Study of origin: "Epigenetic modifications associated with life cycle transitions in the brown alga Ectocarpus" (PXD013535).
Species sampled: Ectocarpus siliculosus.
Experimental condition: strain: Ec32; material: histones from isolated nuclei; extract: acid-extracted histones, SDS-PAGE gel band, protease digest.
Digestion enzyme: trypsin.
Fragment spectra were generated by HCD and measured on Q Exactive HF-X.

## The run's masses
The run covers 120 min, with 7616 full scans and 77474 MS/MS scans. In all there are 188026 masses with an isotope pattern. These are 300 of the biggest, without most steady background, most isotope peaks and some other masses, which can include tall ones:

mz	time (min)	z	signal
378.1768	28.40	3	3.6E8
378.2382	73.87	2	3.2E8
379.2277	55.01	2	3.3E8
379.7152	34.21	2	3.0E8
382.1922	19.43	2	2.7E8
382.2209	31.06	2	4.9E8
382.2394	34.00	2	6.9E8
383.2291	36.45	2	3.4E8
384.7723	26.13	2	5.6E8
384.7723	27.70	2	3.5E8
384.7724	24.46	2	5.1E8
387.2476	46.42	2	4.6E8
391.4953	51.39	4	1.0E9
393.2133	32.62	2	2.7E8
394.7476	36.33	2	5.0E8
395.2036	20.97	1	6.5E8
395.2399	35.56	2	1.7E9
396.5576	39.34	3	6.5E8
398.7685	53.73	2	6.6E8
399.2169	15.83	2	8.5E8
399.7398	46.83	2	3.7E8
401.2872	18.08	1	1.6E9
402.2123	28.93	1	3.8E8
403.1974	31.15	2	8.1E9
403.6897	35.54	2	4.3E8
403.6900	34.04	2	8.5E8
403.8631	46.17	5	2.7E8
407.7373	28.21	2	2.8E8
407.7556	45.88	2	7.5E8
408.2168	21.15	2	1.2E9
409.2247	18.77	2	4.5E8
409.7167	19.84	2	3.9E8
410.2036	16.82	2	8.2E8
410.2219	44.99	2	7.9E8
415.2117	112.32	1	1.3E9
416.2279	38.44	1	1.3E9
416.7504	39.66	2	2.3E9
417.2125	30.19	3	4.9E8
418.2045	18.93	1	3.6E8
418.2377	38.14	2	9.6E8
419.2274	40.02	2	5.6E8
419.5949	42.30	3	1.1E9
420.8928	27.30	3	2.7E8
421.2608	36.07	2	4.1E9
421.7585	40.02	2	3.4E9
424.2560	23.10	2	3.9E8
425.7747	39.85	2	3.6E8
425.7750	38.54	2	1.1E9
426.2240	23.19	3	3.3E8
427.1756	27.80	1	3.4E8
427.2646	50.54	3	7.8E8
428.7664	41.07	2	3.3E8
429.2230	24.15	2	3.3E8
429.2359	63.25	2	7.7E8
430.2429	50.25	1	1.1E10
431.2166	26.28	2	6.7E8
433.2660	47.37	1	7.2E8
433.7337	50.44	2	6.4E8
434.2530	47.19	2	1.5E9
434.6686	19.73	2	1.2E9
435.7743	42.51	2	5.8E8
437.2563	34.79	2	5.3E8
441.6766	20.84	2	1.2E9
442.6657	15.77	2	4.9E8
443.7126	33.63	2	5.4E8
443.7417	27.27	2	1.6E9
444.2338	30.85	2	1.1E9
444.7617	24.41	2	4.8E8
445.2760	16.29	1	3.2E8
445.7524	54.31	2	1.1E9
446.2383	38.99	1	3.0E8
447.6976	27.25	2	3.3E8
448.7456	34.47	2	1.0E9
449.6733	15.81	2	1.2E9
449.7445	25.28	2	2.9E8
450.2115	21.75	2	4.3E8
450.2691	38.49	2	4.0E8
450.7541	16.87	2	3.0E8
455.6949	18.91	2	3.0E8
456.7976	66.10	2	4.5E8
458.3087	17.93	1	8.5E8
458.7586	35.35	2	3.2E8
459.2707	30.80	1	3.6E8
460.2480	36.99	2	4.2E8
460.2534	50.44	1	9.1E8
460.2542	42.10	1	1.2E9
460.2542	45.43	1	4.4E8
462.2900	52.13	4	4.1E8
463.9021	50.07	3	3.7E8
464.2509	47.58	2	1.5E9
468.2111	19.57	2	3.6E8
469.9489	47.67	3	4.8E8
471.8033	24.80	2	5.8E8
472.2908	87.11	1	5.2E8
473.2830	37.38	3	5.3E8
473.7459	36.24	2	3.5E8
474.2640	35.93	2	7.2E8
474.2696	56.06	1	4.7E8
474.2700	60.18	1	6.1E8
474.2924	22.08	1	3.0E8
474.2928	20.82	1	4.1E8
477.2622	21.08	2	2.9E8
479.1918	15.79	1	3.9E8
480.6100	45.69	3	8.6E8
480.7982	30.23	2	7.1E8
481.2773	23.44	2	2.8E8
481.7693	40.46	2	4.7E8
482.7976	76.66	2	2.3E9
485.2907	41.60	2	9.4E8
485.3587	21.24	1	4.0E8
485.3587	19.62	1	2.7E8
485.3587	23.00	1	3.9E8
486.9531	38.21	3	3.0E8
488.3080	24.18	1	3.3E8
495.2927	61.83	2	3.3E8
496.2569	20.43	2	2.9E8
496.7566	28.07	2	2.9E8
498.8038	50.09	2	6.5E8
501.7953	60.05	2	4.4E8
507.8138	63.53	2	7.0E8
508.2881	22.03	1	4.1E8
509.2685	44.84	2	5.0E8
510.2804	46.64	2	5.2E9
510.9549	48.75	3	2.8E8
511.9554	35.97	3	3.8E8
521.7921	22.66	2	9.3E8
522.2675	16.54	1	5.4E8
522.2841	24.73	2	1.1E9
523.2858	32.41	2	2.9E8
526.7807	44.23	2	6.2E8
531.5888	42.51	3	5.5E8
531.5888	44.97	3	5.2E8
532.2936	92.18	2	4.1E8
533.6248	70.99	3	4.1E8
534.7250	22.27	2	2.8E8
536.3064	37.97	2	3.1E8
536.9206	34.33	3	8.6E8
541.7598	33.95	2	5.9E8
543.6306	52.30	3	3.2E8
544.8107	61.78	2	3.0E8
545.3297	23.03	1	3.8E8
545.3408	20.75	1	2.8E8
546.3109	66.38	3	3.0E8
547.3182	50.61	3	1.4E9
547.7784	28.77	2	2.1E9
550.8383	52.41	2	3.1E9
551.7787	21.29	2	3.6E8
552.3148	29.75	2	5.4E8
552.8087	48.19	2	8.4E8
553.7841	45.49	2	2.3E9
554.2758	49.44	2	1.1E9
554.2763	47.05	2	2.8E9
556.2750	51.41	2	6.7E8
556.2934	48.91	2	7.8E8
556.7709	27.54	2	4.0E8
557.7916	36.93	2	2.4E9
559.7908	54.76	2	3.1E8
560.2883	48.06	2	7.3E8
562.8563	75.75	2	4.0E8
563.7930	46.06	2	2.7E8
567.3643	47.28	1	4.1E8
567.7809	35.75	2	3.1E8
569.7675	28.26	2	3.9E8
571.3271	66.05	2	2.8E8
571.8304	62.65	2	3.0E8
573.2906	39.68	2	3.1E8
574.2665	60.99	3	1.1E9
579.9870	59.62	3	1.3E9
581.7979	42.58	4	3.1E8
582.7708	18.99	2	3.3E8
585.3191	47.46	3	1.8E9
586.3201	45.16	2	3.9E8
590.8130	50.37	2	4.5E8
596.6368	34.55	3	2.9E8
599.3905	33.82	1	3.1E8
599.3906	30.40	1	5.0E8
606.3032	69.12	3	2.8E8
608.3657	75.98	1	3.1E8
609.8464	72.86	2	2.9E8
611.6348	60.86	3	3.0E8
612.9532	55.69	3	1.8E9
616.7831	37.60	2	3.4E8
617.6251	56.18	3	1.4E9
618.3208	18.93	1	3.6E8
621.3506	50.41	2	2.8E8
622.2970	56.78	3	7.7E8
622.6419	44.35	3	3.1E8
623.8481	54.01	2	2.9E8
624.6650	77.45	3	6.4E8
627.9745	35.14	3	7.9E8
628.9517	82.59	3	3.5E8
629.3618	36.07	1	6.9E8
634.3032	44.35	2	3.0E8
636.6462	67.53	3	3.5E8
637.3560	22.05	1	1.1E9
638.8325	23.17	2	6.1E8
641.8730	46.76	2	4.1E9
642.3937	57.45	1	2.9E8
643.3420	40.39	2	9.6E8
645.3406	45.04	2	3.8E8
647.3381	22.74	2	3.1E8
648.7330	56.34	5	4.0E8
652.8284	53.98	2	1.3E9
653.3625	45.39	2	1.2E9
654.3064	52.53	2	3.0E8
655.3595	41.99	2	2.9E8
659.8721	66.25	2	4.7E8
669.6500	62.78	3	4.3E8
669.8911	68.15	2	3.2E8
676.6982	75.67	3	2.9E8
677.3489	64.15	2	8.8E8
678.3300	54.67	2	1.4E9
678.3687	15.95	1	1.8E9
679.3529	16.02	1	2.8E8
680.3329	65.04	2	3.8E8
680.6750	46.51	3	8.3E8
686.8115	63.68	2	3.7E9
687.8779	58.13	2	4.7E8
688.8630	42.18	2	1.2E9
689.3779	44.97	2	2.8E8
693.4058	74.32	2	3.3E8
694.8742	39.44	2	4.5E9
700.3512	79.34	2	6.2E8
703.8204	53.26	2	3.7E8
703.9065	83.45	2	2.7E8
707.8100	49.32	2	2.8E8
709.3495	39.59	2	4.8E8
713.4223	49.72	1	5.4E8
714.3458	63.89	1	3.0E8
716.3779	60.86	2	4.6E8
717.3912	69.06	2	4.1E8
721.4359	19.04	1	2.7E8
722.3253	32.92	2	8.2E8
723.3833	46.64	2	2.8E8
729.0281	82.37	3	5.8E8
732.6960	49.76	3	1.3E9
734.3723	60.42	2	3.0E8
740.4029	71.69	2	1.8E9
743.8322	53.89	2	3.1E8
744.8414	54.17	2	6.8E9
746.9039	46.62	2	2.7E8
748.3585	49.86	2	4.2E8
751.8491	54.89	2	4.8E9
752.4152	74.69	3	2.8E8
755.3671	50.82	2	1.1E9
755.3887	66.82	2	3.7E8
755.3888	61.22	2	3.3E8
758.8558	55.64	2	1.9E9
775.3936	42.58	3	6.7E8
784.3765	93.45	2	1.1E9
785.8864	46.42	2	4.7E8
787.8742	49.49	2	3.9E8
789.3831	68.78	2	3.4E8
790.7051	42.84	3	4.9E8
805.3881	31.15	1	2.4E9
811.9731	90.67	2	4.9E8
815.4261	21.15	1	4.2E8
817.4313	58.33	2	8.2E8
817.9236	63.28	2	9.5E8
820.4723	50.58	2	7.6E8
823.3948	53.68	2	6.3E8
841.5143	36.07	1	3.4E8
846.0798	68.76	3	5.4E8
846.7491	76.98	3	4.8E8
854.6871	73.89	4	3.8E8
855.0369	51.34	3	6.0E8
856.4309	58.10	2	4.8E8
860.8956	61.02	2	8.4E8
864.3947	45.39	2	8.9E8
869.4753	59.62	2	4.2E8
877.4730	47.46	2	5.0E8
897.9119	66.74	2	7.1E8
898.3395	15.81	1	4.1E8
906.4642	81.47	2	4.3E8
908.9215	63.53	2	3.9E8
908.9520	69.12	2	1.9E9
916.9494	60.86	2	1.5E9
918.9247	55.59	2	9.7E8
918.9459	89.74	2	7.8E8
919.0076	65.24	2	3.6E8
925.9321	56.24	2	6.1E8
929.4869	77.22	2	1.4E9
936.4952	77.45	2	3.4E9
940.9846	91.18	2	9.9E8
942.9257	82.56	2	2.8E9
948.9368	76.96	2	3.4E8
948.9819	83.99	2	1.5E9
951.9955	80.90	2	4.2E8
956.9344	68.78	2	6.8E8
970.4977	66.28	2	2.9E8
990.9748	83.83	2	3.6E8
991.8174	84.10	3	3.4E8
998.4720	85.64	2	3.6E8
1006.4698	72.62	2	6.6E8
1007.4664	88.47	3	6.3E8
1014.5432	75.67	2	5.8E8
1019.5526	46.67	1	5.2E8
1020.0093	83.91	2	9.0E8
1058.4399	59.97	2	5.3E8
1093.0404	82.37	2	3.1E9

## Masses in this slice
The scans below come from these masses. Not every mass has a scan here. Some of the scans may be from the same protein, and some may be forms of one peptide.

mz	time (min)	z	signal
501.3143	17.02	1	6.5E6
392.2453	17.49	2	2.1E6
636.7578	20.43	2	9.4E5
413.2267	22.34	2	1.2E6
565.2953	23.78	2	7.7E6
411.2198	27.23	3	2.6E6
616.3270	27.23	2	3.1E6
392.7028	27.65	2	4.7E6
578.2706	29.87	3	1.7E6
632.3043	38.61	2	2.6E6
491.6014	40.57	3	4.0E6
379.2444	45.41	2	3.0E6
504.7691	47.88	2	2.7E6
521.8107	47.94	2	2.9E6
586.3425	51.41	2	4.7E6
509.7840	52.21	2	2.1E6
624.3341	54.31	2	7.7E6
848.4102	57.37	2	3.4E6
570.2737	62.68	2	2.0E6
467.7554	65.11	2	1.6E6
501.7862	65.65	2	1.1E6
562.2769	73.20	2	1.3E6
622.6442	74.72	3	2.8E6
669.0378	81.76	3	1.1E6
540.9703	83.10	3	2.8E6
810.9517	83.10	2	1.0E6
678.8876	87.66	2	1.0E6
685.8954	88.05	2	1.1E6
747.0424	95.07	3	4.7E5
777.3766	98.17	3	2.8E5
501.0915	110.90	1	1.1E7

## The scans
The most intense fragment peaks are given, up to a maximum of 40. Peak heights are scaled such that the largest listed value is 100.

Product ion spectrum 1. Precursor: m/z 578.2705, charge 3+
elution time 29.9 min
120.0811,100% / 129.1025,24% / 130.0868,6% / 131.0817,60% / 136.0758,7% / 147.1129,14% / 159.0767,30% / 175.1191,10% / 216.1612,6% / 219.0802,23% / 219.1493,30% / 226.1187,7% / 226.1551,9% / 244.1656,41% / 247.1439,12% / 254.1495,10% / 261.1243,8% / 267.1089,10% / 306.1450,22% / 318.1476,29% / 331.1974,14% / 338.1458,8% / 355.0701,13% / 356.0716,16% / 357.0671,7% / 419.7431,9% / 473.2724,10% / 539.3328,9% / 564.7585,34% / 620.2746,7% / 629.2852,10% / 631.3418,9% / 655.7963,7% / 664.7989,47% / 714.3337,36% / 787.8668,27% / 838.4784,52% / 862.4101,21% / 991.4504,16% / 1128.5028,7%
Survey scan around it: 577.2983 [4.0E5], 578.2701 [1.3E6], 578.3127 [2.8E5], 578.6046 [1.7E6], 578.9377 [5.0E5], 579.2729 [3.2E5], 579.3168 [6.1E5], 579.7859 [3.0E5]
Assigned peaks: y1 at 147.1129 | y2 at 244.1656 | y3 at 331.1974 | y5 at 473.2724 | y7 at 631.3418 | y9 at 862.4101 | y10 at 991.4504 | y11 at 1128.5028 | y11++ at 564.7585 | y12++ at 629.2852 | y13++ at 664.7989 | y14++ at 714.3337 | y15++ at 787.8668 | b2 at 159.0767 | b3 at 306.1450 | y1-H2O at 129.1025 | y1-NH3 at 130.0868 | y2-H2O at 226.1551 | y12-H2O++ at 620.2746 | y13-H2O++ at 655.7963 | a2 at 131.0817 | int. FV-CO at 219.1493 | int. FV at 247.1439 | int. EH at 267.1089 | int. AEH at 338.1458 | immonium F at 120.0811
Shortlist:
* SAFVAEHEGC(+71.04)SAAASPK (prob. 0.75)
From: 2-hydroxy-3-oxopropionate reductase (Esi_0002_0012, D7FPW3), if the peptide is right

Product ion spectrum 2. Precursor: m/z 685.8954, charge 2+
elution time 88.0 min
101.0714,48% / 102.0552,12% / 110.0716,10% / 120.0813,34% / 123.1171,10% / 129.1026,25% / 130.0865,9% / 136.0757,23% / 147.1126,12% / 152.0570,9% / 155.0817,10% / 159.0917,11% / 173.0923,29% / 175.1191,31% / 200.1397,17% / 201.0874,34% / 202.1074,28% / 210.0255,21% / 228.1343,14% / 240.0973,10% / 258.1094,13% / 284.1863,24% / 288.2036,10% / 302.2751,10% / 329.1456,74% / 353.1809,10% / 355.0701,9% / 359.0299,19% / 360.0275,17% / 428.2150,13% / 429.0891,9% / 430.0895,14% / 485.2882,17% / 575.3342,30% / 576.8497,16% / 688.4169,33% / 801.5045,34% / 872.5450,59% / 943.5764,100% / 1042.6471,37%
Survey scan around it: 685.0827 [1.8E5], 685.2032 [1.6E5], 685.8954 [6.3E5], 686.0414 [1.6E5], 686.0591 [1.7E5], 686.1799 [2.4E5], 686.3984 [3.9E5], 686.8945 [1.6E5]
Assigned peaks: y1 at 175.1191 | y2 at 288.2036 | y4 at 575.3342 | y5 at 688.4169 | y6 at 801.5045 | y7 at 872.5450 | y8 at 943.5764 | y9 at 1042.6471 | b2 at 201.0874 | b3 at 329.1456 | b4 at 428.2150 | a2 at 173.0923 | int. QV-CO at 200.1397 | int. QV at 228.1343 | int. EQ-H2O at 240.0973 | int. EQ at 258.1094 | immonium Q at 101.0714 | immonium E at 102.0552
Shortlist:
* AEQVAALLC(+71.04)LLR (prob. 0.75)
From: Anthranilate Phosphoribosyltransferase (Esi_0003_0266, D7FW59), if the peptide is right

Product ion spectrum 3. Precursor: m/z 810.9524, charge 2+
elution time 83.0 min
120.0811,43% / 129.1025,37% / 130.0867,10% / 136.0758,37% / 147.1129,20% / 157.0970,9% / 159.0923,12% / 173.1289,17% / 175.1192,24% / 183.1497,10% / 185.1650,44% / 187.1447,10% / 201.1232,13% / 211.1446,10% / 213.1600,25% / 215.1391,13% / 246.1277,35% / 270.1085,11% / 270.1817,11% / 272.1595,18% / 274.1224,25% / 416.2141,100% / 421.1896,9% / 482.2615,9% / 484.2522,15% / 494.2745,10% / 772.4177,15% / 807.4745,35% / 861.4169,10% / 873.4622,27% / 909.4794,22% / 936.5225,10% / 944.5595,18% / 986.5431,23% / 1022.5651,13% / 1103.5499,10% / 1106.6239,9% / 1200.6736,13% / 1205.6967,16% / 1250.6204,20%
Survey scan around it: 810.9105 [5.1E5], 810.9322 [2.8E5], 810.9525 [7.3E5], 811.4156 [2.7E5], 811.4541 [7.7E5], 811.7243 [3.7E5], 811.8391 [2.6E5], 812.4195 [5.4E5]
Assigned peaks: y1 at 147.1129 | y4 at 416.2141 | y8 at 772.4177 | y9 at 909.4794 | y10 at 1022.5651 | b2 at 157.0970 | b3 at 270.1817 | b9 at 936.5225 | b11 at 1106.6239 | b12 at 1205.6967 | y1-NH3 at 130.0867 | b5-H2O at 482.2615 | a2 at 129.1025 | int. PGD at 270.1085
Shortlist:
* GVLTEVLHSLGVPGDK (prob. 0.99)
From: histidine--tRNA ligase (HISRS, D7G621)

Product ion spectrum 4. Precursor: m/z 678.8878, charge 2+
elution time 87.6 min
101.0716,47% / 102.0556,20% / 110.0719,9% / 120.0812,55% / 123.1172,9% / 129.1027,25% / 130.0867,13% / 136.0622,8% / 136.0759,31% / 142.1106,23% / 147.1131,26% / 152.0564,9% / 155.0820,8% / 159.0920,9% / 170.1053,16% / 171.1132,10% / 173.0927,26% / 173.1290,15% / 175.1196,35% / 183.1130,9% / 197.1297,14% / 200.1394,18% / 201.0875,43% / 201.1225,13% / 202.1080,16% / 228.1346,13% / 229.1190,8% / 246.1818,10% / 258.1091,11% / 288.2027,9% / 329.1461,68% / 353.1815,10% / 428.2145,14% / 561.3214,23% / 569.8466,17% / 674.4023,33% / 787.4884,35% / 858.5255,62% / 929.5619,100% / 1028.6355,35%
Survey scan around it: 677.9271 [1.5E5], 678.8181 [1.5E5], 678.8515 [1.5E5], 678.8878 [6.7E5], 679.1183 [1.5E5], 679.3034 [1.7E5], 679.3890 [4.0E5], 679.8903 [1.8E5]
Assigned peaks: y1 at 175.1196 | y2 at 288.2027 | y4 at 561.3214 | y5 at 674.4023 | y6 at 787.4884 | y7 at 858.5255 | y8 at 929.5619 | y9 at 1028.6355 | b2 at 201.0875 | b3 at 329.1461 | b4 at 428.2145 | a2 at 173.0927 | int. VA at 171.1132 | int. QV-CO at 200.1394 | int. QV at 228.1346 | int. EQ at 258.1091 | immonium Q at 101.0716 | immonium E at 102.0556
Shortlist:
* AEQVAALLC(+57.02)LLR (prob. 0.99)
From: Anthranilate Phosphoribosyltransferase (Esi_0003_0266, D7FW59)

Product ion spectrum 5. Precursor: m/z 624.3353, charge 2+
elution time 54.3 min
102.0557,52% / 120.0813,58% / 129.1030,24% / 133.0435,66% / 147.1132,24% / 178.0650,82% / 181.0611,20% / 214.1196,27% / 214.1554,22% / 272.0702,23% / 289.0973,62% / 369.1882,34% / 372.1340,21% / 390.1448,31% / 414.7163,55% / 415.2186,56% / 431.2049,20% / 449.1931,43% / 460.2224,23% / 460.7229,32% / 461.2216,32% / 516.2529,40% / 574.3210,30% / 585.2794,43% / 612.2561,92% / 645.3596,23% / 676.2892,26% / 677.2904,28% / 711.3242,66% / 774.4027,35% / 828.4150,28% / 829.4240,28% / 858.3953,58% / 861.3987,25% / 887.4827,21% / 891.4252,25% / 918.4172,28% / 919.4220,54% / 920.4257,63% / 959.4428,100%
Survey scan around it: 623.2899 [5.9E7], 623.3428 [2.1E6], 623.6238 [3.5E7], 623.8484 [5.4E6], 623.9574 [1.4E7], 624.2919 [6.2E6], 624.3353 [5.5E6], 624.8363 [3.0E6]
Assigned peaks: y1 at 147.1132 | y6 at 574.3210 | y7 at 645.3596 | y8 at 774.4027 | y9 at 887.4827 | b3 at 214.1196 | y1-H2O at 129.1030 | immonium E at 102.0557 | immonium F at 120.0813
Shortlist:
* GGVFLEAPVSGSK (prob. 0.90)
From: 2-hydroxy-3-oxopropionate reductase (Esi_0002_0012, D7FPW3)

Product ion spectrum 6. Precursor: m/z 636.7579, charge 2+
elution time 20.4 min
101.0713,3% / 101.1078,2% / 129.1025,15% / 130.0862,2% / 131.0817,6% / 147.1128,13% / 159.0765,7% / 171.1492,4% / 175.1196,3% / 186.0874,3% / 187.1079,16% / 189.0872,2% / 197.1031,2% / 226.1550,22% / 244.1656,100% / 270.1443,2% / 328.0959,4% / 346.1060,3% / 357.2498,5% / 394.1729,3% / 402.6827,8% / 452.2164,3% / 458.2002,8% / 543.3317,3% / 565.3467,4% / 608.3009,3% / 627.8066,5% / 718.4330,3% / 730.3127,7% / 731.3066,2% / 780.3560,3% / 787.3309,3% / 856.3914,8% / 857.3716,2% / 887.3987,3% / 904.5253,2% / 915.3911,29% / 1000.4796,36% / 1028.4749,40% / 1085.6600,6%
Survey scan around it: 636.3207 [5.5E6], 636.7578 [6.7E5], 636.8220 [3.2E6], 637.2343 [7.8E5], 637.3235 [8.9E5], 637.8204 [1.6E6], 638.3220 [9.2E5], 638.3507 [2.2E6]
Assigned peaks: y1 at 147.1128 | y4 at 452.2164 | y6 at 608.3009 | y8 at 780.3560 | y1-H2O at 129.1025 | y1-NH3 at 130.0862 | y2-NH3 at 187.1079 | b3-H2O at 346.1060 | a2 at 189.0872 | immonium K at 101.1078
Shortlist:
* ESM(+15.99)EGDGVTM(+15.99)GK (prob. 0.90)
From: 2-hydroxy-3-oxopropionate reductase (Esi_0002_0012, D7FPW3)
Probable co-eluting peptide: GREGGGSEGQIPK [z=2] - y2 at 244.1656 | y3 at 357.2498 | b8 at 730.3127 | b9 at 787.3309 | b10 at 915.3911 | b11 at 1028.4749

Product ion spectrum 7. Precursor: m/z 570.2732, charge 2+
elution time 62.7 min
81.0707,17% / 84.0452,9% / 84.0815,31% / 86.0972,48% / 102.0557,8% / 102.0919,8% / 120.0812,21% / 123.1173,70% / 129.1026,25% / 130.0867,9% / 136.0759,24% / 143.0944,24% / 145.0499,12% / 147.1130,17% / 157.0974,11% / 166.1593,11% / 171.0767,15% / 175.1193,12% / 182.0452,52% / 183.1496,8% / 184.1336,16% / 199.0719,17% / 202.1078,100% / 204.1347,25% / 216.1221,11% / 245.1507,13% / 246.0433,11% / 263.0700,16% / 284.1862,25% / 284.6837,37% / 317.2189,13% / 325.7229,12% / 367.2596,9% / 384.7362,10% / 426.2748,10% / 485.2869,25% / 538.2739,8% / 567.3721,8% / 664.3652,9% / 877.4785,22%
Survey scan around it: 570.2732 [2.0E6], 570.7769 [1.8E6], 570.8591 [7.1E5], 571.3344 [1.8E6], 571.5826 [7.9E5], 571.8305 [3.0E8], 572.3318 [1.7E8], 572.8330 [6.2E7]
Assigned peaks: y1 at 147.1130 | y2 at 204.1347 | y3 at 317.2189 | y6 at 664.3652 | y9 at 877.4785 | b2 at 263.0700 | y1-H2O at 129.1026 | y1-NH3 at 130.0867 | b2-CH4SO at 199.0719 | parent-CH4SO++ at 538.2739 | immonium E-H2O at 84.0452 | immonium K-NH3 at 84.0815 | immonium L/I at 86.0972 | immonium E at 102.0557 | immonium F at 120.0812
Shortlist:
* DM(+15.99)GGVEAFLGK (prob. 0.99)
From: histidine--tRNA ligase (HISRS, D7G621)

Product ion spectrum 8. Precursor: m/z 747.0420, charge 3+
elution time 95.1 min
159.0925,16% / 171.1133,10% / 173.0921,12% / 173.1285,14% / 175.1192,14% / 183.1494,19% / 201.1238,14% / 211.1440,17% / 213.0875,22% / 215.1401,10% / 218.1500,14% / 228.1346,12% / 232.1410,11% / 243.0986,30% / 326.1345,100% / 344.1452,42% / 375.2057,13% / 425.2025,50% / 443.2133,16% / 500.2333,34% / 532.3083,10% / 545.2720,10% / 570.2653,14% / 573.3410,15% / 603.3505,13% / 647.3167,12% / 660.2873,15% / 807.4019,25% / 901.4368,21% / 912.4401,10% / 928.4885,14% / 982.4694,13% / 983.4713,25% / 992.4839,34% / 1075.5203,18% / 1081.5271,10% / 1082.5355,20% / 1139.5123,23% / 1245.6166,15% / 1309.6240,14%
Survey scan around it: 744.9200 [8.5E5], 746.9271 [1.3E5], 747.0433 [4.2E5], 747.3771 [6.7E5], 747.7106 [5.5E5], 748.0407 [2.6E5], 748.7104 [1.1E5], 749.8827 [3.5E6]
Assigned peaks: y2 at 218.1500 | y5 at 532.3083 | y6 at 603.3505 | y8 at 807.4019 | y10 at 992.4839 | y11 at 1139.5123 | y11++ at 570.2653 | y13 at 1309.6240 | b2 at 243.0986 | b3 at 344.1452 | b4 at 443.2133 | b5 at 500.2333 | y2-NH3 at 201.1238 | y10-CH4SO at 928.4885 | y11-CH4SO at 1075.5203 | b3-H2O at 326.1345 | b4-H2O at 425.2025 | int. IG at 171.1133 | int. NL at 228.1346 | int. GFIG at 375.2057
Shortlist:
* (+42.01)-AETVGFIGLGIM(+15.99)GQGM(+15.99)ASNLAK (prob. 0.99)
From: 2-hydroxy-3-oxopropionate reductase (Esi_0002_0012, D7FPW3)

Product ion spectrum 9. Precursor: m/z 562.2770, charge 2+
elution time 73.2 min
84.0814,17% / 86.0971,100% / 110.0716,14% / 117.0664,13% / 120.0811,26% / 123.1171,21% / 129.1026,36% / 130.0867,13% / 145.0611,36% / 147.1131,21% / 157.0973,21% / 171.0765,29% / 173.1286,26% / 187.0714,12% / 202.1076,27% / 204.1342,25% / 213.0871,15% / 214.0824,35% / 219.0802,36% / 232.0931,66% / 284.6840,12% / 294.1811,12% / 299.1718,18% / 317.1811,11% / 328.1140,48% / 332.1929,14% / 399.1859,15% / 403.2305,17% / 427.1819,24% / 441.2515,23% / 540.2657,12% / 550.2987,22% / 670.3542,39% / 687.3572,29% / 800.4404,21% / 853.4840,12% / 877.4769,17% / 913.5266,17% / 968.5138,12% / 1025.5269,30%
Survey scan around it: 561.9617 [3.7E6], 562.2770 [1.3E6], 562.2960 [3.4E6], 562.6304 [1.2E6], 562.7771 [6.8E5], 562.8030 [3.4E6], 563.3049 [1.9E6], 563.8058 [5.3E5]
Against scan 7, the neutral mass is about 15.99 Da lighter. The peaks in common include scan 7's y1, y2 and y9.
Assigned peaks: y1 at 147.1131 | y2 at 204.1342 | y9 at 877.4769 | y1-H2O at 129.1026 | y1-NH3 at 130.0867 | a2 at 219.0802 | immonium K-NH3 at 84.0814 | immonium L/I at 86.0971 | immonium F at 120.0811
Shortlist:
* DMGGVEAFLGK (prob. 0.90)
From: histidine--tRNA ligase (HISRS, D7G621)
Probable co-eluting peptide: SGSLPDDVLLHFAGAGK [z=3] - b2 at 145.0611 | b3 at 232.0931 | y4 at 332.1929 | y5 at 403.2305 | y6 at 550.2987 | y7 at 687.3572 | y8 at 800.4404 | y9 at 913.5266

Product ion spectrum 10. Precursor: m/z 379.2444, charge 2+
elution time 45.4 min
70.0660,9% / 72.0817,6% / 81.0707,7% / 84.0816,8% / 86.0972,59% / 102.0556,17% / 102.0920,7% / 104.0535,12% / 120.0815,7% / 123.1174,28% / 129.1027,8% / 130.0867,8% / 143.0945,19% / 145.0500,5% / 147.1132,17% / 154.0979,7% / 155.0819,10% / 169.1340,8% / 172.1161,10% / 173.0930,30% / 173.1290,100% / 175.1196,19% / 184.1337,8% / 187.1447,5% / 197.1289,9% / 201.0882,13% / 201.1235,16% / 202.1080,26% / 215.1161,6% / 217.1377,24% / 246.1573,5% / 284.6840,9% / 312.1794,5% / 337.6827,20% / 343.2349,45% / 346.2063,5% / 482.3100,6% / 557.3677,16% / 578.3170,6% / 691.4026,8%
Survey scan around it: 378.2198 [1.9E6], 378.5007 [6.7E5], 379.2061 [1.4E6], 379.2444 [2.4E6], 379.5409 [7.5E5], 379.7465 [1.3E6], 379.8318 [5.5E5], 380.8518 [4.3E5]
Assigned peaks: y1 at 147.1132 | y3 at 343.2349 | y5 at 557.3677 | b2 at 201.1235 | y1-H2O at 129.1027 | y1-NH3 at 130.0867 | a2 at 173.1290 | int. PV-CO at 169.1340 | int. PV at 197.1289 | immonium P at 70.0660 | immonium V at 72.0817 | immonium K-NH3 at 84.0816 | immonium L/I at 86.0972
Shortlist:
* SLTLPVK (prob. 0.75)
From: histidine--tRNA ligase (HISRS, D7G621), if the peptide is right

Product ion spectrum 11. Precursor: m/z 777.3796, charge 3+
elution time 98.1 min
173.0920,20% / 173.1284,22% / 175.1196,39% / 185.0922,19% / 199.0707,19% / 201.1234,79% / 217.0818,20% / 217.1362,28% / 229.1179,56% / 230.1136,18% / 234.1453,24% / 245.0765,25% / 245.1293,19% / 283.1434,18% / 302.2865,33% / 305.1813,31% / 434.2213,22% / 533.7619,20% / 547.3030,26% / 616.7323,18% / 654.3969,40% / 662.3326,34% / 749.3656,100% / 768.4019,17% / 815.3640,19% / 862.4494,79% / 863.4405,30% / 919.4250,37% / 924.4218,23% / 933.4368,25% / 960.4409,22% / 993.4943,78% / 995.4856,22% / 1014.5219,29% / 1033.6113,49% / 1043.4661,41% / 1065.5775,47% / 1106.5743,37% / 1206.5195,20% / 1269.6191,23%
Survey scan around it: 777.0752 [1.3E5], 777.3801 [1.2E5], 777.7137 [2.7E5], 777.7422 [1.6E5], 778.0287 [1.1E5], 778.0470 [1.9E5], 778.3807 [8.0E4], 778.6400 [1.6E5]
Assigned peaks: y2 at 234.1453 | y3 at 305.1813 | y4 at 434.2213 | y5 at 547.3030 | y6 at 662.3326 | y7 at 749.3656 | y8 at 862.4494 | y9 at 993.4943 | y10 at 1106.5743 | y11 at 1269.6191 | b2 at 229.1179 | b8 at 960.4409 | b9-H2O at 1043.4661 | b10-H2O at 1206.5195 | a2 at 201.1234 | int. ES-H2O at 199.0707 | int. ES at 217.0818 | int. LM-CO at 217.1362 | int. LM at 245.1293
Shortlist:
* EVVESC(+71.04)ELTYLMLSDLEASK (prob. 0.65)
From: 2-hydroxy-3-oxopropionate reductase (Esi_0002_0012, D7FPW3), if the peptide is right

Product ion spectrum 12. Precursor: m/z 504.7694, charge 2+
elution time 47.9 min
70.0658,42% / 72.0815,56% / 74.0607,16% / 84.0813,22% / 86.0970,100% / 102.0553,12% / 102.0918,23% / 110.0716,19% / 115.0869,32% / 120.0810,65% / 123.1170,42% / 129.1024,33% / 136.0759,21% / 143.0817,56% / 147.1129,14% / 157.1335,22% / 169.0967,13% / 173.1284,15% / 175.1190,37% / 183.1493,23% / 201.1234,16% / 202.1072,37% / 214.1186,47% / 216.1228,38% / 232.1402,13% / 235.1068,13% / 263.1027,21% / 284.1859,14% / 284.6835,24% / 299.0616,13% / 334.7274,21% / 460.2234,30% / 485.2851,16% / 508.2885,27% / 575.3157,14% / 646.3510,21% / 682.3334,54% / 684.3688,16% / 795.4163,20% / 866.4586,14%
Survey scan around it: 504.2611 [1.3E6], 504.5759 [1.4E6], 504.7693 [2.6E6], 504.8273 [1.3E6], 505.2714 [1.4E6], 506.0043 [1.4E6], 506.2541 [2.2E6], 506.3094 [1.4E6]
Assigned peaks: -
Shortlist: none found

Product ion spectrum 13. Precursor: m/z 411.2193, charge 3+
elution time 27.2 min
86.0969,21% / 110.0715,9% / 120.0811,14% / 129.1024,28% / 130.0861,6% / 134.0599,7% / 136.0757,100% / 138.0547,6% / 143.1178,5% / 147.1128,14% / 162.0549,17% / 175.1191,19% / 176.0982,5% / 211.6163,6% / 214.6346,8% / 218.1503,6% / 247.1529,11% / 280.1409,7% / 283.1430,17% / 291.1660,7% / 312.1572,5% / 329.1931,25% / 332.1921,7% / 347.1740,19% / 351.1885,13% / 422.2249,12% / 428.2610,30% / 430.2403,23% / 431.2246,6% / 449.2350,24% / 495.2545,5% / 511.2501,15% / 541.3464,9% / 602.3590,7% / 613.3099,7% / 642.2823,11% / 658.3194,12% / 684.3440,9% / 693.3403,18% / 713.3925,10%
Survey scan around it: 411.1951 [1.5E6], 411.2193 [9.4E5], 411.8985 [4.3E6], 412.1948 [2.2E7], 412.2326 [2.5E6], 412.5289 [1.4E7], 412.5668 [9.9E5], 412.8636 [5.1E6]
Assigned peaks: y1 at 147.1128 | y3 at 291.1660 | y5 at 449.2350 | b3 at 280.1409 | b6 at 613.3099 | b7 at 684.3440 | y1-H2O at 129.1024 | y1-NH3 at 130.0861 | y5-H2O at 431.2246 | immonium L/I at 86.0969 | immonium H at 110.0715 | immonium Y at 136.0757
Shortlist:
* AAHYLGAVGTGSK (prob. 0.99)
From: 2-hydroxy-3-oxopropionate reductase (Esi_0002_0012, D7FPW3)
Probable co-eluting peptide: RGHAVGDIPGVR [z=3] - y1 at 175.1191 | b3 at 351.1885 | b4 at 422.2249 | y4 at 428.2610 | y5 at 541.3464 | b7 at 693.3403 | y7 at 713.3925

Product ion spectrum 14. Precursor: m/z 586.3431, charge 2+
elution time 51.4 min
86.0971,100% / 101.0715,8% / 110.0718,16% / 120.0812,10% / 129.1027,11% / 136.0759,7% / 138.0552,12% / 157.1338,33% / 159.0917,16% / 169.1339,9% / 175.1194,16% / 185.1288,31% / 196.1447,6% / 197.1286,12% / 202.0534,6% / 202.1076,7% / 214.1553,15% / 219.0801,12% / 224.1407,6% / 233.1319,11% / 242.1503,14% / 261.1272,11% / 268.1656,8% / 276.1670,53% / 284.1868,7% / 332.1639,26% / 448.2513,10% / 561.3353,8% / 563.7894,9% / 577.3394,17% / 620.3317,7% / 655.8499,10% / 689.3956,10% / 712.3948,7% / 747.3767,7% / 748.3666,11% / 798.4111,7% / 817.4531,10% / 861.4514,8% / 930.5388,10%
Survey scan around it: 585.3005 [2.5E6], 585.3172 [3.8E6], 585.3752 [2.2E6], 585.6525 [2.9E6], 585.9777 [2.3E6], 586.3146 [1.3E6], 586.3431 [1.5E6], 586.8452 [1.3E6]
Assigned peaks: y1 at 175.1194 | y2 at 276.1670 | y4 at 448.2513 | y5 at 561.3353 | y6 at 689.3956 | y7 at 817.4531 | y8 at 930.5388 | b2 at 242.1503 | b2-H2O at 224.1407 | a1 at 101.0715 | a2 at 214.1553 | parent-H2O++ at 577.3394 | int. LA-CO at 157.1338 | int. LA at 185.1288 | immonium L/I at 86.0971
Shortlist:
* QLLQQLATTR (prob. 0.99)
From: Prefoldin subunit, putative (Esi_0133_0076, D7FJG4)

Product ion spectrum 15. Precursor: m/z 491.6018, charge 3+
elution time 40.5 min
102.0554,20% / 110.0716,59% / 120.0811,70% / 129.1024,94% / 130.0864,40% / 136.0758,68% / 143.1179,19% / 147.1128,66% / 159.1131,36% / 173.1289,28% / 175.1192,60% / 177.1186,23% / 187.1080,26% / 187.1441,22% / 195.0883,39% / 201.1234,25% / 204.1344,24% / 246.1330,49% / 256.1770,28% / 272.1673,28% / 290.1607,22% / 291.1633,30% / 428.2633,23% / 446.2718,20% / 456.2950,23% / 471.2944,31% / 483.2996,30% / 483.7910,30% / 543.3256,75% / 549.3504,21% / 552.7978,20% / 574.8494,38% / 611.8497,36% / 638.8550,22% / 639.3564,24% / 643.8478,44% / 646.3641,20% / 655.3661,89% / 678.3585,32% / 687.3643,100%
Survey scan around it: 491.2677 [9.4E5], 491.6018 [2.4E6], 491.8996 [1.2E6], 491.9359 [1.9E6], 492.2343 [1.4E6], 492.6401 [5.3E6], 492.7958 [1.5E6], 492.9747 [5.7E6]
Assigned peaks: y1 at 175.1192 | y4 at 446.2718 | y5 at 543.3256 | y5++ at 272.1673 | y11++ at 643.8478 | y12++ at 687.3643 | b2 at 187.1080 | b4 at 456.2950 | y4-H2O at 428.2633 | y11-CH4SO++ at 611.8497 | y12-CH4SO++ at 655.3661 | y12-H2O++ at 678.3585 | a2 at 159.1131 | immonium E at 102.0554
Shortlist:
* VSLRPEM(+15.99)TPSLAR (prob. 0.99)
From: histidine--tRNA ligase (HISRS, D7G621)

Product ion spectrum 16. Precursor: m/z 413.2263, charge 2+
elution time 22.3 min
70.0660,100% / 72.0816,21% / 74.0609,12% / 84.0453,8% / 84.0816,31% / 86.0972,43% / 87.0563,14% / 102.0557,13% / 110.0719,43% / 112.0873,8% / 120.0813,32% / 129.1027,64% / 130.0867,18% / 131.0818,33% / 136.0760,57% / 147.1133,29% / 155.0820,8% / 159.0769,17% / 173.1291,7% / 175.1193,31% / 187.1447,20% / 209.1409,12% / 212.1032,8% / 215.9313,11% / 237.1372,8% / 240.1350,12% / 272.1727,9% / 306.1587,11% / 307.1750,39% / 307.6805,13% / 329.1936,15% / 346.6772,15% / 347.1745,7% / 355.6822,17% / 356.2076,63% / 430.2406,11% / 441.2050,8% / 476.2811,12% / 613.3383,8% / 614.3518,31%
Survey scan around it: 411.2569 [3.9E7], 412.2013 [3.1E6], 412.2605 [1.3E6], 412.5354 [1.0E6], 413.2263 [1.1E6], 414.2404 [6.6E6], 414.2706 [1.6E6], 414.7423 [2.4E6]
Assigned peaks: y1 at 147.1133 | y6 at 614.3518 | y6++ at 307.6805 | y7++ at 356.2076 | b3 at 212.1032 | y1-H2O at 129.1027 | y1-NH3 at 130.0867 | a2 at 87.0563 | int. PAA at 240.1350 | immonium P at 70.0660 | immonium V at 72.0816 | immonium E-H2O at 84.0453 | immonium K-NH3 at 84.0816 | immonium E at 102.0557
Shortlist:
* GGPPAAVEK (prob. 0.90)
From: histidine--tRNA ligase (HISRS, D7G621)

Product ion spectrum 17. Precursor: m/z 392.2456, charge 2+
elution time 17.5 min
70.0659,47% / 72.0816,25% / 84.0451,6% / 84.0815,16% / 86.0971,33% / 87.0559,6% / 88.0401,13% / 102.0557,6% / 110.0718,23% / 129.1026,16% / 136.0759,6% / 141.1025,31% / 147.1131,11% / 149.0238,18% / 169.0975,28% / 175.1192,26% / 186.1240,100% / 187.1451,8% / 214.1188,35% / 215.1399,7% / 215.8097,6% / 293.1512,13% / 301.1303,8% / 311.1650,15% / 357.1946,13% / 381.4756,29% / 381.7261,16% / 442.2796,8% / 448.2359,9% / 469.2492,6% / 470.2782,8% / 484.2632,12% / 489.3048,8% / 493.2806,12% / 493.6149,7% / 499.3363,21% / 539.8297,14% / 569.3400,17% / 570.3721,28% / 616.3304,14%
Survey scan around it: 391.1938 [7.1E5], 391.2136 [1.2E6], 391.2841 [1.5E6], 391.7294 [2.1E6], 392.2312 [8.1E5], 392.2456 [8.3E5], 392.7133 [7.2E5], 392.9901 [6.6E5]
Assigned peaks: -
Shortlist: not identified

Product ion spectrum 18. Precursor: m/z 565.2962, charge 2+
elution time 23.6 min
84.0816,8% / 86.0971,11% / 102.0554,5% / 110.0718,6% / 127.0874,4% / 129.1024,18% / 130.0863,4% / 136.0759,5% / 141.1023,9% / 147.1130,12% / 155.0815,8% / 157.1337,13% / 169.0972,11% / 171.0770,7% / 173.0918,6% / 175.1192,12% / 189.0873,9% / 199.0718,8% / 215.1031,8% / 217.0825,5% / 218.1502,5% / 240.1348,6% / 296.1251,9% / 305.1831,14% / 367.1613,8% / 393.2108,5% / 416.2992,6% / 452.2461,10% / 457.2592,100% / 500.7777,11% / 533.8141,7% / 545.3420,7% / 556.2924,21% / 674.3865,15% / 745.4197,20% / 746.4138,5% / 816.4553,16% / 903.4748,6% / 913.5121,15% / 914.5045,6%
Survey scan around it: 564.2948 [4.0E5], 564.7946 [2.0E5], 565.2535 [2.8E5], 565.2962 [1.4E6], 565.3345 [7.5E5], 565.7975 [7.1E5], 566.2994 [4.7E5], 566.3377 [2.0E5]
Assigned peaks: y1 at 147.1130 | y3 at 416.2992 | y4 at 545.3420 | y5 at 674.3865 | y6 at 745.4197 | y7 at 816.4553 | y8 at 913.5121 | y8++ at 457.2592 | y9++ at 500.7777 | b2 at 217.0825 | y1-H2O at 129.1024 | y1-NH3 at 130.0863 | b2-H2O at 199.0718 | b3-H2O at 296.1251 | b4-H2O at 367.1613 | a1 at 102.0554 | a2 at 189.0873 | parent-H2O++ at 556.2924 | int. PA-CO at 141.1023 | int. PA at 169.0972 | int. PAA at 240.1348 | immonium K-NH3 at 84.0816 | immonium L/I at 86.0971
Shortlist:
* ESPAAEELRK (prob. 0.99)
From: histidine--tRNA ligase (HISRS, D7G621)

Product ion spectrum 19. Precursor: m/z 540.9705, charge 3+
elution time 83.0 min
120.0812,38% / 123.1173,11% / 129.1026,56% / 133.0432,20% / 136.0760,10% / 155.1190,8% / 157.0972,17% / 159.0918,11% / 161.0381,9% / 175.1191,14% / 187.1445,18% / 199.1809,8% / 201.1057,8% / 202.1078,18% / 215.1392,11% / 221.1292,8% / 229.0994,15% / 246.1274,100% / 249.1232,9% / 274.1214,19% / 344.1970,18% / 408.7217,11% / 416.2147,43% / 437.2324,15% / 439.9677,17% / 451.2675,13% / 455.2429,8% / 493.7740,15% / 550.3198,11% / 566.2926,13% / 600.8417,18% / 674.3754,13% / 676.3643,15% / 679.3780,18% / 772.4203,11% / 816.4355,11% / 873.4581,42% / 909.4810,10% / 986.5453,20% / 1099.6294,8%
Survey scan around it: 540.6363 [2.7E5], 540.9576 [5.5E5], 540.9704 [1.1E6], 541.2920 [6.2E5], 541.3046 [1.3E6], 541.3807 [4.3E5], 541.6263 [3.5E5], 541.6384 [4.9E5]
Same neutral mass as scan 3, at another charge and at about the same time. The peaks in common include that scan's b2, y4, y8 and y9.
Assigned peaks: y4 at 416.2147 | y8 at 772.4203 | y9 at 909.4810 | y9++ at 455.2429 | y13++ at 676.3643 | b2 at 157.0972 | a2 at 129.1026 | int. LHSL at 451.2675
Shortlist:
* GVLTEVLHSLGVPGDK (prob. 0.90)
From: histidine--tRNA ligase (HISRS, D7G621)

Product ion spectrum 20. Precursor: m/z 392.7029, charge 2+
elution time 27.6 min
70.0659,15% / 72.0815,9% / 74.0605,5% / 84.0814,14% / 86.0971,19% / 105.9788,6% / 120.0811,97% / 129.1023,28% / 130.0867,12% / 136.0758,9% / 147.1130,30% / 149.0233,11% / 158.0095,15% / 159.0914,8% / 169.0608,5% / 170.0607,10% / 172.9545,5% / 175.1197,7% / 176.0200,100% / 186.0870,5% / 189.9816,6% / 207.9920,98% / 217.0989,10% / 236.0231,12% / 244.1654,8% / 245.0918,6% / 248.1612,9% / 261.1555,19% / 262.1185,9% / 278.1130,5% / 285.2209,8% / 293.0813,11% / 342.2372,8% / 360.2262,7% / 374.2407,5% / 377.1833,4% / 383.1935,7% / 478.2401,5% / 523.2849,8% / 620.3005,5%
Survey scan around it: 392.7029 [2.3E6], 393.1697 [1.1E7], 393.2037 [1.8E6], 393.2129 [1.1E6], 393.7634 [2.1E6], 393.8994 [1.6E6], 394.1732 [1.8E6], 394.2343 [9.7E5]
Assigned peaks: -
Shortlist: not identified

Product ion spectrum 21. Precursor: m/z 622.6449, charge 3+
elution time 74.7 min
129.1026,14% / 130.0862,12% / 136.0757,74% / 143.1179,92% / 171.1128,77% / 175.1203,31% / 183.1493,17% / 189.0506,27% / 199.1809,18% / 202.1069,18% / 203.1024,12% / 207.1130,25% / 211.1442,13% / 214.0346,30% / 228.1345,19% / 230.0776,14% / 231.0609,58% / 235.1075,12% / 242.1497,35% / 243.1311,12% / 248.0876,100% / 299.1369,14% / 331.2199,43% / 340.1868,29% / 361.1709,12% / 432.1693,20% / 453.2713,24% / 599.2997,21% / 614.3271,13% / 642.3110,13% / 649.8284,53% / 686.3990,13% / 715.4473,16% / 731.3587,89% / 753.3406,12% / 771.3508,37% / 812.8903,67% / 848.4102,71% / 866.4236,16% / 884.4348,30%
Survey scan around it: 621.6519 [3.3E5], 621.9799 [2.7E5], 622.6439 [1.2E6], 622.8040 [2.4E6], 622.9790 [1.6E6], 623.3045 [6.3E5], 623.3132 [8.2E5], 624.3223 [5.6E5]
Assigned peaks: y1 at 175.1203 | y2 at 331.2199 | y10++ at 599.2997 | y11++ at 649.8284 | y12++ at 731.3587 | y13++ at 812.8903 | y14++ at 848.4102 | b2 at 171.1128 | b3 at 242.1497 | a2 at 143.1179 | int. AY-CO at 207.1130 | int. AY at 235.1075 | immonium Y at 136.0757
Shortlist:
* GLAYYTGTVFEAFDRR (prob. 0.90)
From: histidine--tRNA ligase (HISRS, D7G621)

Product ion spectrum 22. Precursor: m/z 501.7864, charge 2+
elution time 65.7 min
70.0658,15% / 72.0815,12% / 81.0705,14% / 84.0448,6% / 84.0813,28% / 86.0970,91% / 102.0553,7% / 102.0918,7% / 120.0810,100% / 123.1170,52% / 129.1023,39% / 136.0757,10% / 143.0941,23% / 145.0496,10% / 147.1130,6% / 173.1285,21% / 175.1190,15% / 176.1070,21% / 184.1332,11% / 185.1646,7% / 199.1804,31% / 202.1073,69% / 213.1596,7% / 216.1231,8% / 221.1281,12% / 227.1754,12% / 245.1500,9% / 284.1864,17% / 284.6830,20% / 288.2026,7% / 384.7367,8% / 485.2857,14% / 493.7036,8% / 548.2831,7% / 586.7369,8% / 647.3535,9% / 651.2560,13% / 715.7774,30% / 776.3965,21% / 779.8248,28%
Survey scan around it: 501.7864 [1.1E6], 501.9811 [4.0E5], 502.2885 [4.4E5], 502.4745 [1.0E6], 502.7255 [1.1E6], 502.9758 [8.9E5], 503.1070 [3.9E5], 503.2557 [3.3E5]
Assigned peaks: y1 at 175.1190 | y2 at 288.2026 | y4 at 548.2831 | y5 at 647.3535 | y6 at 776.3965 | b2 at 227.1754 | a2 at 199.1804 | immonium V at 72.0815 | immonium E-H2O at 84.0448 | immonium L/I at 86.0970 | immonium E at 102.0553
Shortlist:
* LLEVMELR (prob. 0.99)
From: histidine--tRNA ligase (HISRS, D7G621)

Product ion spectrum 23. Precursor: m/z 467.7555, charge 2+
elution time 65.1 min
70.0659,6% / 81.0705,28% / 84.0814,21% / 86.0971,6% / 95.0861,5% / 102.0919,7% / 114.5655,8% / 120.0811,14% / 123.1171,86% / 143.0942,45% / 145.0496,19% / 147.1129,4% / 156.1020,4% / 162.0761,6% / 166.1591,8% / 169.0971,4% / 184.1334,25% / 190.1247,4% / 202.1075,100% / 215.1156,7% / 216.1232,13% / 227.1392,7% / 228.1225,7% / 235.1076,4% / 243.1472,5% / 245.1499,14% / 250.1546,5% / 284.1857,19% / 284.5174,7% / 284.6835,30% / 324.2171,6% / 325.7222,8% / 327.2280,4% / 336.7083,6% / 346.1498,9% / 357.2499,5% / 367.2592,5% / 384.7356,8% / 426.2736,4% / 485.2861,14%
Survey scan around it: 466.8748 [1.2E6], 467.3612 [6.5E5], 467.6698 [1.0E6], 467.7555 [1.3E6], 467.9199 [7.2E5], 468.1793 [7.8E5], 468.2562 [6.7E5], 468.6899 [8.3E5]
Assigned peaks: y1 at 147.1129 | y3 at 357.2499 | y6++ at 336.7083 | a2 at 235.1076 | immonium P at 70.0659 | immonium K-NH3 at 84.0814 | immonium L/I at 86.0971 | immonium F at 120.0811
Shortlist:
* FDPAFPLK (prob. 0.90)
From: 2-hydroxy-3-oxopropionate reductase (Esi_0002_0012, D7FPW3)

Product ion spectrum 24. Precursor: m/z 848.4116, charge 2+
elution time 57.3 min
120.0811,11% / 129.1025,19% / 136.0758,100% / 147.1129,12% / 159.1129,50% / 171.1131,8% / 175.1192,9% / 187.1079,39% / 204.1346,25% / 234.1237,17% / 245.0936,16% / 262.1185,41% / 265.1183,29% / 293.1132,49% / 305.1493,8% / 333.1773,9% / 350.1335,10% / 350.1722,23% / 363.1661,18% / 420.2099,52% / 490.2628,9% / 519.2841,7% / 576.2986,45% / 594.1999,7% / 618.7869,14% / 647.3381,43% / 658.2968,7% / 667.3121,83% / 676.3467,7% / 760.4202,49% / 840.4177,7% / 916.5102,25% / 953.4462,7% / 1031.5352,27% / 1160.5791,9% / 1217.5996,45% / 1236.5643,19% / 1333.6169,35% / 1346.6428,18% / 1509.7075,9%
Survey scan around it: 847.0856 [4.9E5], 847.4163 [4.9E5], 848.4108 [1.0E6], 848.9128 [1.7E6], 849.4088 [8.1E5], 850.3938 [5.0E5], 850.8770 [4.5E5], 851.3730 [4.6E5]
Assigned peaks: y1 at 147.1129 | y2 at 204.1346 | y3 at 333.1773 | y4 at 420.2099 | y6 at 576.2986 | y7 at 647.3381 | y8 at 760.4202 | y10 at 916.5102 | y11 at 1031.5352 | y12 at 1160.5791 | y13 at 1217.5996 | y14 at 1346.6428 | y15 at 1509.7075 | b2 at 187.1079 | b3 at 350.1722 | y1-H2O at 129.1025 | a2 at 159.1129 | int. YE-CO at 265.1183 | int. YE at 293.1132 | int. YEG at 350.1335 | immonium Y at 136.0758
Shortlist:
* SVYEGEDGVLAGVSEGK (prob. 0.99)
From: 2-hydroxy-3-oxopropionate reductase (Esi_0002_0012, D7FPW3)

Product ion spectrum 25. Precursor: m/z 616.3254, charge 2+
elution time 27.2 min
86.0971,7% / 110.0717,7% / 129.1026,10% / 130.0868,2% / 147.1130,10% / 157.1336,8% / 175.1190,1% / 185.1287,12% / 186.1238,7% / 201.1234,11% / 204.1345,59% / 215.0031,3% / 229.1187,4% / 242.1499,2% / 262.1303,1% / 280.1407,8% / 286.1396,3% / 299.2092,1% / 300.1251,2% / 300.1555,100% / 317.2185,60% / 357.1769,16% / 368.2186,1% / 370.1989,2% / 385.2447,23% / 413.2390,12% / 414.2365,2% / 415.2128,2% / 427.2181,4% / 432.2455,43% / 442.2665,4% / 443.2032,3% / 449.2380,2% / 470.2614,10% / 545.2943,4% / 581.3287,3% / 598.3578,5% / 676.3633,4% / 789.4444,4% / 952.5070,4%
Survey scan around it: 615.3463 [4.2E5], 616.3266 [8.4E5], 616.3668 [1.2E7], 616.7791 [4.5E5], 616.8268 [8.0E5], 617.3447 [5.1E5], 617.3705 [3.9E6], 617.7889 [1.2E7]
Same neutral mass as scan 13, at another charge and at about the same time. Shared peaks include that scan's b3, y1 and y5.
Assigned peaks: y1 at 147.1130 | y5 at 449.2380 | y8 at 676.3633 | y9 at 789.4444 | y10 at 952.5070 | y11++ at 545.2943 | b3 at 280.1407 | b4 at 443.2032 | y1-H2O at 129.1026 | y1-NH3 at 130.0868 | b3-H2O at 262.1303 | immonium L/I at 86.0971 | immonium H at 110.0717
Shortlist:
* AAHYLGAVGTGSK (prob. 0.90)
From: 2-hydroxy-3-oxopropionate reductase (Esi_0002_0012, D7FPW3)

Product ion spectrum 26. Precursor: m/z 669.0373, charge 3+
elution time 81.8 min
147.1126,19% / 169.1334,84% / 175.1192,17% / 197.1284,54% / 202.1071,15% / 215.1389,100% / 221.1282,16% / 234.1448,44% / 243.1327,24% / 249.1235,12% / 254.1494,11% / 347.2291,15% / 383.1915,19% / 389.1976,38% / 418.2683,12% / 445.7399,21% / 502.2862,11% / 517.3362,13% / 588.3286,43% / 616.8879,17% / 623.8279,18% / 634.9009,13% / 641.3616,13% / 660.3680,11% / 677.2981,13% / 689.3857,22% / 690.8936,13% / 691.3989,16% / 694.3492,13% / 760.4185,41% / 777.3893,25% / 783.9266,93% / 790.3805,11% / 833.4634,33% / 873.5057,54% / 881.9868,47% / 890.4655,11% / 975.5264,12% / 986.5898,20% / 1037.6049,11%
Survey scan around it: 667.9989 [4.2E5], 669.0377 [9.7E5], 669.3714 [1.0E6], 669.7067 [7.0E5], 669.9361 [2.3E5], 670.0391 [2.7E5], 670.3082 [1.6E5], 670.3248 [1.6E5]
Assigned peaks: y1 at 147.1126 | y2 at 234.1448 | y3 at 347.2291 | y4 at 418.2683 | y5 at 517.3362 | y7 at 689.3857 | y8 at 760.4185 | y9 at 873.5057 | y10 at 986.5898 | y13++ at 641.3616 | y14++ at 690.8936 | y16++ at 783.9266 | y17++ at 833.4634 | y18++ at 881.9868 | y18+++ at 588.3286 | b2 at 243.1327 | a2 at 215.1389 | int. PV-CO at 169.1334 | int. PV at 197.1284 | int. PVG at 254.1494 | int. PVGE at 383.1915 | y14++ isotope at 691.3989
Shortlist:
* ELPVGEVASHILAGDVAISK (prob. 0.99)
From: histidine--tRNA ligase (HISRS, D7G621)

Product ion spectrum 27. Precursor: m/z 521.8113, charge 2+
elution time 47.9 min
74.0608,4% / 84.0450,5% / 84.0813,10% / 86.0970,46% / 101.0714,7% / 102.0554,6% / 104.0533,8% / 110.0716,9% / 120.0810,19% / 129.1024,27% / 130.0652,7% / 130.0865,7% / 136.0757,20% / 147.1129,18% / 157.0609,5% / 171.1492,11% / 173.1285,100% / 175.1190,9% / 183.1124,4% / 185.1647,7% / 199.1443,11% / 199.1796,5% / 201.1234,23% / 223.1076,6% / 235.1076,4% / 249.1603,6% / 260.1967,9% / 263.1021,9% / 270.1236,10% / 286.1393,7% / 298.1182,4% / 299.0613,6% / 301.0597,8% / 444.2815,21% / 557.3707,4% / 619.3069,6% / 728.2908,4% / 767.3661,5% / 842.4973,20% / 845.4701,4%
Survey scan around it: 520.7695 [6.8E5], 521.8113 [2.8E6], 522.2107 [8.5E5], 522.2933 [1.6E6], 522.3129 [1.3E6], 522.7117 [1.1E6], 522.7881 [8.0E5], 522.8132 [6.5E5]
Assigned peaks: y1 at 147.1129 | y4 at 444.2815 | y5 at 557.3707 | y8 at 842.4973 | b2 at 201.1234 | y1-H2O at 129.1024 | y1-NH3 at 130.0865 | b2-H2O at 183.1124 | a1 at 74.0608 | a2 at 173.1285 | int. VGE at 286.1393 | immonium E-H2O at 84.0450 | immonium K-NH3 at 84.0813 | immonium L/I at 86.0970 | immonium E at 102.0554
Shortlist:
* TVGEVLPTVK (prob. 0.90)
From: Prefoldin subunit, putative (Esi_0133_0076, D7FJG4)

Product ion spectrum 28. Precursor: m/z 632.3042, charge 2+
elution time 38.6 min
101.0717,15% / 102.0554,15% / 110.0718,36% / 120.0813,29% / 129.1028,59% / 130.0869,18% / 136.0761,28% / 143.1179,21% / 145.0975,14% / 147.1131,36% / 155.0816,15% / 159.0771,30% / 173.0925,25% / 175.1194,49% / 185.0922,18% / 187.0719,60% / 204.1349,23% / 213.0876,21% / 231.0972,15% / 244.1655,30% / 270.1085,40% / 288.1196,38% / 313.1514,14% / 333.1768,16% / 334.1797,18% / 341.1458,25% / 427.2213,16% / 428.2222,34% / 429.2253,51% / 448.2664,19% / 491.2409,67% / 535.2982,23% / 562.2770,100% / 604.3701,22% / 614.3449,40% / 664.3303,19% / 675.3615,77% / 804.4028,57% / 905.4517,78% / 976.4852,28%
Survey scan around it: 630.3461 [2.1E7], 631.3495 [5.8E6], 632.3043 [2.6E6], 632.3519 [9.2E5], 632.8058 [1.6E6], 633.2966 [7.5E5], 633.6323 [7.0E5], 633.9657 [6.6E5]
Assigned peaks: y1 at 175.1194 | y4 at 491.2409 | y5 at 562.2770 | y6 at 675.3615 | y7 at 804.4028 | y8 at 905.4517 | y9 at 976.4852 | b2 at 187.0719 | b3 at 288.1196 | b3-H2O at 270.1085 | b4-H2O at 341.1458 | a2 at 159.0771 | int. TA-CO at 145.0975 | int. TA-H2O at 155.0816 | int. TA at 173.0925 | int. ET-H2O at 213.0876 | int. ET at 231.0972 | immonium E at 102.0554
Shortlist:
* GETATEIAGC(+57.02)VR (prob. 0.99)
From: Anthranilate Phosphoribosyltransferase (Esi_0003_0266, D7FW59)

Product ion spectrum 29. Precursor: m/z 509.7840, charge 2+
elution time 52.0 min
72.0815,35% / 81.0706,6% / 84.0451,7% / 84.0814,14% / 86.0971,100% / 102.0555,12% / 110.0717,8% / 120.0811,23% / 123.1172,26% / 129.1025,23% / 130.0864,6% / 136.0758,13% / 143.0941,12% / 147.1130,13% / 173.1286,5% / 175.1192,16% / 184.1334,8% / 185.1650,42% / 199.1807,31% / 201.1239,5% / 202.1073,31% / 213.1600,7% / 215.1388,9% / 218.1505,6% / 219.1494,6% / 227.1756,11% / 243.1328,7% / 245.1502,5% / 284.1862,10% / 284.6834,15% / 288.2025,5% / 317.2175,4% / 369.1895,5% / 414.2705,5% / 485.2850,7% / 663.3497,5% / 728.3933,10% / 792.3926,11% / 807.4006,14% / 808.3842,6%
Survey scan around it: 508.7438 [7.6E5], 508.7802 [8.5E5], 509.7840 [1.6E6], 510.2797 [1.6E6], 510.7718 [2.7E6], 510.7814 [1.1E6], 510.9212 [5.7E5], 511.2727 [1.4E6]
Compared with scan 22, the neutral mass is about 16.00 Da heavier. The peaks in common include scan 22's b2, y1 and y2. Shifted by that mass: that scan's y5 to 663.3497, y6 to 792.3926.
Assigned peaks: y1 at 175.1192 | y2 at 288.2025 | y5 at 663.3497 | y6 at 792.3926 | b2 at 227.1756 | y6-CH4SO at 728.3933 | a2 at 199.1807 | immonium V at 72.0815 | immonium E-H2O at 84.0451 | immonium L/I at 86.0971 | immonium E at 102.0555
Shortlist:
* LLEVM(+15.99)ELR (prob. 0.99)
From: histidine--tRNA ligase (HISRS, D7G621)

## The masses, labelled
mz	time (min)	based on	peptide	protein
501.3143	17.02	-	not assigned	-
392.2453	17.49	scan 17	not assigned	-
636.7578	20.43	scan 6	ESM(+15.99)EGDGVTM(+15.99)GK	2-hydroxy-3-oxopropionate reductase (D7FPW3)
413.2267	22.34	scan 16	GGPPAAVEK	HISRS
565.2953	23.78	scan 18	ESPAAEELRK	HISRS
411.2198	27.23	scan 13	AAHYLGAVGTGSK	2-hydroxy-3-oxopropionate reductase (D7FPW3)
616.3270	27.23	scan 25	AAHYLGAVGTGSK	2-hydroxy-3-oxopropionate reductase (D7FPW3)
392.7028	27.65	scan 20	not assigned	-
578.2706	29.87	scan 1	SAFVAEHEGC(+71.04)SAAASPK (uncertain)	2-hydroxy-3-oxopropionate reductase (D7FPW3), if the peptide is right
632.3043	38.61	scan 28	GETATEIAGC(+57.02)VR	Anthranilate Phosphoribosyltransferase (D7FW59)
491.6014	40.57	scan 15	VSLRPEM(+15.99)TPSLAR	HISRS
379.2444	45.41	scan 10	SLTLPVK (uncertain)	HISRS, if the peptide is right
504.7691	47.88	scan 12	not assigned	-
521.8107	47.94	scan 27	TVGEVLPTVK	Prefoldin subunit, putative (D7FJG4)
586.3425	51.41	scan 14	QLLQQLATTR	Prefoldin subunit, putative (D7FJG4)
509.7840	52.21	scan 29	LLEVM(+15.99)ELR	HISRS
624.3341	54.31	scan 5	GGVFLEAPVSGSK	2-hydroxy-3-oxopropionate reductase (D7FPW3)
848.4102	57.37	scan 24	SVYEGEDGVLAGVSEGK	2-hydroxy-3-oxopropionate reductase (D7FPW3)
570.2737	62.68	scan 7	DM(+15.99)GGVEAFLGK	HISRS
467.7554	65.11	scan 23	FDPAFPLK	2-hydroxy-3-oxopropionate reductase (D7FPW3)
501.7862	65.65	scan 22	LLEVMELR	HISRS
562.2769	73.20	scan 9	DMGGVEAFLGK	HISRS
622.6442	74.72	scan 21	GLAYYTGTVFEAFDRR	HISRS
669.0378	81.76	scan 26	ELPVGEVASHILAGDVAISK	HISRS
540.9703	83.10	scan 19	GVLTEVLHSLGVPGDK	HISRS
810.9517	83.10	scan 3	GVLTEVLHSLGVPGDK	HISRS
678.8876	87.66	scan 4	AEQVAALLC(+57.02)LLR	Anthranilate Phosphoribosyltransferase (D7FW59)
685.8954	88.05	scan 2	AEQVAALLC(+71.04)LLR (uncertain)	Anthranilate Phosphoribosyltransferase (D7FW59), if the peptide is right
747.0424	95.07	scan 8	(+42.01)-AETVGFIGLGIM(+15.99)GQGM(+15.99)ASNLAK	2-hydroxy-3-oxopropionate reductase (D7FPW3)
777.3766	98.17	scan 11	EVVESC(+71.04)ELTYLMLSDLEASK (uncertain)	2-hydroxy-3-oxopropionate reductase (D7FPW3), if the peptide is right
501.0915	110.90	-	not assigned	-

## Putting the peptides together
- Scans 3, 7, 9, 15, 16, 18, 19, 21, 22, 26 and 29: 8 peptides of histidine--tRNA ligase (HISRS, D7G621). These scans cover residues 130-138, 211-223, 303-318, 354-382, 405-420 and 552-571 of its 576 residues. Scan 10 may belong here too.
- Scans 4 and 28: 2 peptides of Anthranilate Phosphoribosyltransferase (Esi_0003_0266, D7FW59). These scans cover residues 73-84 and 87-98 of its 372 residues. Scan 2 may belong here too.
- Scans 5, 6, 8, 13, 23, 24 and 25: 6 peptides of 2-hydroxy-3-oxopropionate reductase (Esi_0002_0012, D7FPW3). These scans cover residues 2-23, 76-92, 116-128, 152-176 and 235-242 of its 293 residues. Scans 1 and 11 may belong here too.
- Scans 14 and 27: 2 peptides of Prefoldin subunit, putative (Esi_0133_0076, D7FJG4). These scans cover residues 80-89 and 97-106 of its 145 residues.